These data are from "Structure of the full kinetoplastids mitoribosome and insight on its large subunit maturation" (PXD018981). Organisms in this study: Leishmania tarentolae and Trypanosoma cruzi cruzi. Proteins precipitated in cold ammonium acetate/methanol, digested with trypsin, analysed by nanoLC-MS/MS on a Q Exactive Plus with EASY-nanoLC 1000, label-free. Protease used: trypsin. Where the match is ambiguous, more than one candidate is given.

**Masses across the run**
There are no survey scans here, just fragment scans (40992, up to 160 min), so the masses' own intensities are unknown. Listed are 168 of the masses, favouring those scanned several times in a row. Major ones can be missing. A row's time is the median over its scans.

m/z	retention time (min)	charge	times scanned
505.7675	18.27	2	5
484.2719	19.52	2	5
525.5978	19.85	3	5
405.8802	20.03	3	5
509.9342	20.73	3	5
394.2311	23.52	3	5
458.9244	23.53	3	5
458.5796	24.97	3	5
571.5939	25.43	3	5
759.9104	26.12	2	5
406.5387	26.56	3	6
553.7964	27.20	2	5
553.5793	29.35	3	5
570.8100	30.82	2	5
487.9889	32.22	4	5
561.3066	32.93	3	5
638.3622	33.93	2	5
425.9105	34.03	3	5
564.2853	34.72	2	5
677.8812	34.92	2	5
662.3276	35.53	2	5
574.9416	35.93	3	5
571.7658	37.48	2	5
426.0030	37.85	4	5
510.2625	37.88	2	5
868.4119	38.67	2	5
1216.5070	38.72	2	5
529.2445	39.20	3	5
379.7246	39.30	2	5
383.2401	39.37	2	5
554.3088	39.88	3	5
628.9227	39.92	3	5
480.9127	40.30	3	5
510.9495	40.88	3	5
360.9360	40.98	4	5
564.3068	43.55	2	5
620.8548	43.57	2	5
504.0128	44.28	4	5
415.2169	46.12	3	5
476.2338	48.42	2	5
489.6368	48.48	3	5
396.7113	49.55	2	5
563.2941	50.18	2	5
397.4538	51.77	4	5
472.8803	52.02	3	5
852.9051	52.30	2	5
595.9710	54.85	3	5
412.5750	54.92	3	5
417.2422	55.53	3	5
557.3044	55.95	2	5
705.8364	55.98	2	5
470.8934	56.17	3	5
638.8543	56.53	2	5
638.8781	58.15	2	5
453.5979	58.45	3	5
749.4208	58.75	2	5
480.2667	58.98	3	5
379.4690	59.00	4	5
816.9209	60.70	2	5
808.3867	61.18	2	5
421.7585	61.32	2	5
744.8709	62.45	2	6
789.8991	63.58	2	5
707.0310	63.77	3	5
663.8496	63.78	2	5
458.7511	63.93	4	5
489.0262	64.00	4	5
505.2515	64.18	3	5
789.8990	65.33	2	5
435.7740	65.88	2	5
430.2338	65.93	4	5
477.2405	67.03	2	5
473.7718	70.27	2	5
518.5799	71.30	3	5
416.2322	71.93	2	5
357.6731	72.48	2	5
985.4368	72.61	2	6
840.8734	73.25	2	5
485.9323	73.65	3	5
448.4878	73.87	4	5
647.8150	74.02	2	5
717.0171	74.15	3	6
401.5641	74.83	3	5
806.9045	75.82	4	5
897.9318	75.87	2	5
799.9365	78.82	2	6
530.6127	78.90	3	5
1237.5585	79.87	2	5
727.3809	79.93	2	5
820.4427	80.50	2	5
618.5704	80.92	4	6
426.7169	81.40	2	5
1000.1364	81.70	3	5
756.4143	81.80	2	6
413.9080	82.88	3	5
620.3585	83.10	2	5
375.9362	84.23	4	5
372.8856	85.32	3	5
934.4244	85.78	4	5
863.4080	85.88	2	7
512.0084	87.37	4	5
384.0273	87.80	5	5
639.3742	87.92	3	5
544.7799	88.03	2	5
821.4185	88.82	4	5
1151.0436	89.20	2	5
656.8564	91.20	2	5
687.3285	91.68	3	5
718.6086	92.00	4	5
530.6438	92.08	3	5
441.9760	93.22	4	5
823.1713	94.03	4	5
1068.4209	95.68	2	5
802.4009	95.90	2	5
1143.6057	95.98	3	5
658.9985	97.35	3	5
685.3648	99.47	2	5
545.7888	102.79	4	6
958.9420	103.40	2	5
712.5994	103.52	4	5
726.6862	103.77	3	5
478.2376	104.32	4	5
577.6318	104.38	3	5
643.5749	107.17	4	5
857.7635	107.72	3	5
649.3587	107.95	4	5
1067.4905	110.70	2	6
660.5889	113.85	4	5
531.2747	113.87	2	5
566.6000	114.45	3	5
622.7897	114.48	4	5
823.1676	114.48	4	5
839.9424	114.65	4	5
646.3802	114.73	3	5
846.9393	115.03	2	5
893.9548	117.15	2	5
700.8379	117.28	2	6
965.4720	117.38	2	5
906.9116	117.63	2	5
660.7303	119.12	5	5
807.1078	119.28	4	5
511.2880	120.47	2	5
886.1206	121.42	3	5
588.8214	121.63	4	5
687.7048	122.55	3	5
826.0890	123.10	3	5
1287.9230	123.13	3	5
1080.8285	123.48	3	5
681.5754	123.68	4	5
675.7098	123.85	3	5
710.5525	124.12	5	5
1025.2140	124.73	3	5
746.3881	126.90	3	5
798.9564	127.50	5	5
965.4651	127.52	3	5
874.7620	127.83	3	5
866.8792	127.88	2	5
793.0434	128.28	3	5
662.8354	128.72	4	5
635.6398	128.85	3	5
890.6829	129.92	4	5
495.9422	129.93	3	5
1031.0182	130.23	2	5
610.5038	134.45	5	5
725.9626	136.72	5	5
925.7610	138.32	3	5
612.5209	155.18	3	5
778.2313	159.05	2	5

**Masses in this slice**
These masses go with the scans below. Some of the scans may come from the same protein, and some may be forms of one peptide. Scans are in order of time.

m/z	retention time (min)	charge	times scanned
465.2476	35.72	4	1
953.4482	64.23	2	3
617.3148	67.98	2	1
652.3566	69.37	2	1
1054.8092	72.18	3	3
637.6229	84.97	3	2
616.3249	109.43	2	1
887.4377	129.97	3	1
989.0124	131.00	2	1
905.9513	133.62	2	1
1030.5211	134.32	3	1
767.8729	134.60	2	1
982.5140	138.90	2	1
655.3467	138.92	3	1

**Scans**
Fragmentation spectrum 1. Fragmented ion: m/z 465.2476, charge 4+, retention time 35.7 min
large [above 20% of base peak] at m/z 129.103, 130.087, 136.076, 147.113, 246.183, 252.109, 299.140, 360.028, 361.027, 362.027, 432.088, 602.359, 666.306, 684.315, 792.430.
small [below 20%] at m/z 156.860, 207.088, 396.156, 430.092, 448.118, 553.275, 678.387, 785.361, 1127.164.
Match: no peptide assigned

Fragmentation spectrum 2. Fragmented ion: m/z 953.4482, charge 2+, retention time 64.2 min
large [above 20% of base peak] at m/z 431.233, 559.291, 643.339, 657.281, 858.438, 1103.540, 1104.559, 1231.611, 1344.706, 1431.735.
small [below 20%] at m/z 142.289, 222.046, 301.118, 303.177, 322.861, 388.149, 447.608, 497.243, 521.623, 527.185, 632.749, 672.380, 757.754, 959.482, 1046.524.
Match: SGAGDSSLQGSTGELQQQR
Estimated confidence: 99%
Annotation: {"y2": 303.177, "y3": 431.233, "y4": 559.291, "y5": 672.380, "y7": 858.438, "y8": 959.482, "y9": 1046.524, "y10": 1103.540, "y11": 1231.611, "y12": 1344.706, "y13": 1431.735, "b5": 388.149, "b8-H2O": 657.281}

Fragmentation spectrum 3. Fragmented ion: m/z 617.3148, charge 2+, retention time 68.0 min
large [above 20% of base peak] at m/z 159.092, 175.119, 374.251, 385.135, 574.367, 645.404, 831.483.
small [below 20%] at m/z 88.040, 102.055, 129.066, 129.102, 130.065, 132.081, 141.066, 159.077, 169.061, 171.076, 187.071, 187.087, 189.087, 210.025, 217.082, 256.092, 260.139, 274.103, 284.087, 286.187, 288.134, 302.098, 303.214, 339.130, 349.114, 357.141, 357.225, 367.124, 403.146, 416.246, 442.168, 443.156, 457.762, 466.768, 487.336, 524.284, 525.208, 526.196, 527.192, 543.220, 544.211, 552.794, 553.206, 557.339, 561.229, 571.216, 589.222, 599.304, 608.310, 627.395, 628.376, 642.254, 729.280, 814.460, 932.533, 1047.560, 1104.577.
Match: EGSFITPQAQR
Estimated confidence: 30%
Other contenders: something else, 70%
Annotation: {"y1": 175.119, "y9": 1047.560, "y9++": 524.284, "y10": 1104.577, "y10++": 552.794, "b2": 187.071, "b3": 274.103, "b2-H2O": 169.061, "b3-H2O": 256.092, "a1": 102.055, "a2": 159.077, "precursor-H2O++": 608.310}

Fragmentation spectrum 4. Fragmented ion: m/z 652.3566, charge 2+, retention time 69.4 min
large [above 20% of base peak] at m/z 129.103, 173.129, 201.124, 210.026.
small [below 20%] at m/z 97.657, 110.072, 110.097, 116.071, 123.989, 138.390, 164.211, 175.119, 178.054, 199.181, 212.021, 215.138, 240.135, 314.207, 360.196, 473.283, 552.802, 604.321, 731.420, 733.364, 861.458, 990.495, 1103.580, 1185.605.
Match: TVLEKEMLANR
Estimated confidence: 99%
Annotation: {"y1": 175.119, "y3": 360.196, "y4": 473.283, "y5": 604.321, "y6": 733.364, "y7": 861.458, "y8": 990.495, "y9": 1103.580, "b2": 201.124, "b3": 314.207, "a2": 173.129}

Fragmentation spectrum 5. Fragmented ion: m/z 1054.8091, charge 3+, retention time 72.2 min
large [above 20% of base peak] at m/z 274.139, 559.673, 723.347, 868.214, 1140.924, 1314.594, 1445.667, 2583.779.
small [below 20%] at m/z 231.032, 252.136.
Match: TATPASTEEATSSEAAPDPSPGMSTAEQERR
Estimated confidence: 60%
Other contenders: something else, 40%
Annotation: {"y13": 1445.667, "y13++": 723.347, "b3": 274.139}

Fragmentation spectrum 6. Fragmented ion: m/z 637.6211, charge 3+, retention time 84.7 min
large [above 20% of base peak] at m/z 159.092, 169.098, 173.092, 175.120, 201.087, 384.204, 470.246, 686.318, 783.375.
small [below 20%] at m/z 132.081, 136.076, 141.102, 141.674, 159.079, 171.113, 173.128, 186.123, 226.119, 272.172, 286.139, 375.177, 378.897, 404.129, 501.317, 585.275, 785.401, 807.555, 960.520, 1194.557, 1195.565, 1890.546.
Match: EALGDC[Carbamidomethyl]APAGWPTDSAHR
Estimated confidence: 90%
Annotation: {"y1": 175.120, "y4": 470.246, "y5": 585.275, "y6": 686.318, "y7": 783.375, "y11": 1194.557, "b2": 201.087, "a2": 173.092, "AP-CO internal": 141.102, "AP internal": 169.098, "LG internal": 171.113, "PAG internal": 226.119, "LGD internal": 286.139, "immonium W": 159.092, "y11 isotope": 1195.565}

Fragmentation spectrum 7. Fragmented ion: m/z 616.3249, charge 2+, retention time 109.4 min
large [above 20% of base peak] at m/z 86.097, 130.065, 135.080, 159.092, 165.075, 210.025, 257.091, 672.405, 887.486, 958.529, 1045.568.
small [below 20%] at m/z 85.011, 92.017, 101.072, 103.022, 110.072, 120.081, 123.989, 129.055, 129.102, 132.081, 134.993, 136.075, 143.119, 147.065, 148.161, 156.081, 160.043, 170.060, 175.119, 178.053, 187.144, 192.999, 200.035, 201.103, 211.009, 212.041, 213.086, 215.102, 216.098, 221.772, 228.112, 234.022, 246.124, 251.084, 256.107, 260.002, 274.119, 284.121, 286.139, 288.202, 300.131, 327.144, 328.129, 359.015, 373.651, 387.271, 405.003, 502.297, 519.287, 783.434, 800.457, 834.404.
Match: WSASQGLDVLR
Estimated confidence: 99%
Annotation: {"y1": 175.119, "y2": 288.202, "y3": 387.271, "y4": 502.297, "y6": 672.405, "y7": 800.457, "y8": 887.486, "y9": 958.529, "y10": 1045.568, "b2": 274.119, "y7-NH3": 783.434, "b2-H2O": 256.107, "b3-H2O": 327.144, "a2": 246.124, "DV internal": 215.102, "SQ internal": 216.098, "GLD internal": 286.139, "immonium L/I": 86.097, "immonium Q": 101.072, "immonium W": 159.092}

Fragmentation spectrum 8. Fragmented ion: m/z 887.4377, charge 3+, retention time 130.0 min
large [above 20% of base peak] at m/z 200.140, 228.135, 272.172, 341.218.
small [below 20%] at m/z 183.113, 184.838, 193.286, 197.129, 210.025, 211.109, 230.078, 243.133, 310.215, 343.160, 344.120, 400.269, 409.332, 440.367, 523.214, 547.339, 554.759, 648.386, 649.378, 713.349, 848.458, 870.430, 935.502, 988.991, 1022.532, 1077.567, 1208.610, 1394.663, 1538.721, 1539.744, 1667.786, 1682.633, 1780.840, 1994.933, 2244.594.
Match: NLINDNPVLEGSGEWSSAETFKPR
Estimated confidence: 99%
Annotation: {"y2": 272.172, "y3": 400.269, "y4": 547.339, "y5": 648.386, "y7": 848.458, "y8": 935.502, "y9": 1022.532, "y10": 1208.610, "y12": 1394.663, "y14": 1538.721, "y15": 1667.786, "y16": 1780.840, "y18++": 988.991, "b2": 228.135, "b3": 341.218, "b2-NH3": 211.109, "b19-H2O": 1994.933, "a2": 200.140, "PV internal": 197.129, "ND internal": 230.078, "LE internal": 243.133, "PVL internal": 310.215, "IND internal": 343.160, "NDN internal": 344.120}

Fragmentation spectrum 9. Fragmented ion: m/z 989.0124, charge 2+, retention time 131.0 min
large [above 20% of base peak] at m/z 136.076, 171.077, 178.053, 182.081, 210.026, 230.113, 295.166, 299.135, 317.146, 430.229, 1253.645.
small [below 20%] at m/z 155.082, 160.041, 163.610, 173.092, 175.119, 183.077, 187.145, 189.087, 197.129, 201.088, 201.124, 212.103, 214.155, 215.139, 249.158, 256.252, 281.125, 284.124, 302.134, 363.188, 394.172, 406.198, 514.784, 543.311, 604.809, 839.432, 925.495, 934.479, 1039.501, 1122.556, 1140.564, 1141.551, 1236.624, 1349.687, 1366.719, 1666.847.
Match: none found

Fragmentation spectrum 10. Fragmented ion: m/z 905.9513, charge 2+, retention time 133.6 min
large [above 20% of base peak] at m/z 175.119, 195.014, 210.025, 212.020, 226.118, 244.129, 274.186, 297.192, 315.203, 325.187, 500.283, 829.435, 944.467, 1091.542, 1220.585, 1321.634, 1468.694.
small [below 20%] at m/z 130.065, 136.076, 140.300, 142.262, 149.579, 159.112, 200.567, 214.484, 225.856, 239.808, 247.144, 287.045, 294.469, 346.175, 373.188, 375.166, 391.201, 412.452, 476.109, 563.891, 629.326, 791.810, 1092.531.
Match: VGSVFTEFDSLEPEVR
Estimated confidence: 99%
Annotation: {"y1": 175.119, "y2": 274.186, "y4": 500.283, "y5": 629.326, "y7": 829.435, "y8": 944.467, "y9": 1091.542, "y10": 1220.585, "y11": 1321.634, "y12": 1468.694, "b3": 244.129, "b3-H2O": 226.118, "b4-H2O": 325.187, "VF internal": 247.144, "GSVF internal": 391.201}

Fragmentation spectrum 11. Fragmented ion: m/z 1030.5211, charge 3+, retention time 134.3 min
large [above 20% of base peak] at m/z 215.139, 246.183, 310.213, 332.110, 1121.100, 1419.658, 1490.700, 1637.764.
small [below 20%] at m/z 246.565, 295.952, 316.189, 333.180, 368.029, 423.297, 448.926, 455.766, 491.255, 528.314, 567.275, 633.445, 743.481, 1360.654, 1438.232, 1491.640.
Match: TLTDDTNSPWLELLKEDEEDRVLEVK picked at isotope +2
Estimated confidence: 60%
Other contenders: something else, 40%
Annotation: {"y2": 246.183, "y6": 743.481, "y11": 1360.654, "b2": 215.139, "b3": 316.189, "TDD internal": 332.110}

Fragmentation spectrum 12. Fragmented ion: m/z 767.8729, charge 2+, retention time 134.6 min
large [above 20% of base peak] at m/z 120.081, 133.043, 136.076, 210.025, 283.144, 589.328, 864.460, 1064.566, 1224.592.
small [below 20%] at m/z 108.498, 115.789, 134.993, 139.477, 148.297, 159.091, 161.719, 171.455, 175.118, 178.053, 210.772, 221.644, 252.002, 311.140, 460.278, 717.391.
Match: YFC[Carbamidomethyl]SLFQELATR
Estimated confidence: 99%
Annotation: {"y1": 175.118, "y5": 589.328, "y6": 717.391, "y7": 864.460, "y9": 1064.566, "y10": 1224.592, "b2": 311.140, "a2": 283.144, "immonium F": 120.081, "immonium C(cam)": 133.043, "immonium Y": 136.076}

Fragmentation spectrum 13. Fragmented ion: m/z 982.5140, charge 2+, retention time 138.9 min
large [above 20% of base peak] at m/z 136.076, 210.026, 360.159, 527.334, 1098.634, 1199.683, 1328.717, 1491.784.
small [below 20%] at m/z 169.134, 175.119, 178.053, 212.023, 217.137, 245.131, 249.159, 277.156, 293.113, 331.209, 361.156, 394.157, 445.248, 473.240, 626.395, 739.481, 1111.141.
Match: LMDLYETPFDIVPVGVR
Estimated confidence: 99%
Annotation: {"y1": 175.119, "y3": 331.209, "y5": 527.334, "y6": 626.395, "y7": 739.481, "y10": 1098.634, "y11": 1199.683, "y12": 1328.717, "y13": 1491.784, "b2": 245.131, "b3": 360.159, "b4": 473.240, "a2": 217.137, "a4": 445.248, "LY-CO internal": 249.159, "LY internal": 277.156, "YE internal": 293.113, "immonium Y": 136.076}

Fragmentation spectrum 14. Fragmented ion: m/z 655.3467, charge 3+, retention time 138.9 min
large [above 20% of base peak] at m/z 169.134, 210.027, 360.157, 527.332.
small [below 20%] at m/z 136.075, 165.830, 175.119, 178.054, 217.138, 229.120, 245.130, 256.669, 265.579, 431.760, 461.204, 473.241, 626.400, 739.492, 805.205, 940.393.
Same neutral mass as scan 13, at another charge and at about the same time. Shared peaks include that scan's b2, b3, b4, y1, y5, y6 and y7.
Match: LMDLYETPFDIVPVGVR
Estimated confidence: 90%
Annotation: {"y1": 175.119, "y5": 527.332, "y6": 626.400, "y7": 739.492, "b2": 245.130, "b3": 360.157, "b4": 473.241, "a2": 217.138, "DL internal": 229.120, "TPFD internal": 461.204, "immonium Y": 136.075}

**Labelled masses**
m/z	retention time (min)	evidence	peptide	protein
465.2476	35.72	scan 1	unassigned	-
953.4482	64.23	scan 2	SGAGDSSLQGSTGELQQQR	Mitochondrial glycoprotein-like protein (A0A640K9L5)
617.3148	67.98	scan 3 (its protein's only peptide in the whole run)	EGSFITPQAQR (only a guess)	Uncharacterized protein (A0A2V2XL68), if the peptide is right (rests on one peptide)
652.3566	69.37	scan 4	TVLEKEMLANR	Uncharacterized protein (A0A640KRZ0)
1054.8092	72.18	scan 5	TATPASTEEATSSEAAPDPSPGMSTAEQERR (uncertain)	Uncharacterized protein (A0A640KRZ0), if the peptide is right
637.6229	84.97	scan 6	EALGDC[Carbamidomethyl]APAGWPTDSAHR	Uncharacterized protein (A0A640KRZ0)
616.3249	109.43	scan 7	WSASQGLDVLR	Uncharacterized protein (A0A640KRZ0)
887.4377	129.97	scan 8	NLINDNPVLEGSGEWSSAETFKPR	Uncharacterized protein (A0A640KRZ0)
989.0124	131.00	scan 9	unassigned	-
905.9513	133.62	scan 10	VGSVFTEFDSLEPEVR	Uncharacterized protein (A0A640KRZ0)
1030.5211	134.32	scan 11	TLTDDTNSPWLELLKEDEEDRVLEVK picked at isotope +2 (uncertain)	Uncharacterized protein (A0A640KRZ0), if the peptide is right
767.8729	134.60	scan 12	YFC[Carbamidomethyl]SLFQELATR	Uncharacterized protein (A0A640KRZ0)
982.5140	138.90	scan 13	LMDLYETPFDIVPVGVR	Uncharacterized protein (A0A640KRZ0)
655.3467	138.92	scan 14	LMDLYETPFDIVPVGVR	Uncharacterized protein (A0A640KRZ0)

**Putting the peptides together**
- Scans 4, 6, 7, 8, 10, 12, 13 and 14: 7 peptides of Uncharacterized protein (LtaPh_3431100, A0A640KRZ0). These scans cover residues 18-28, 218-229, 249-266, 782-805, 926-942, 949-964 and 999-1009 of its 1072 residues. Scans 5 and 11 may belong here too.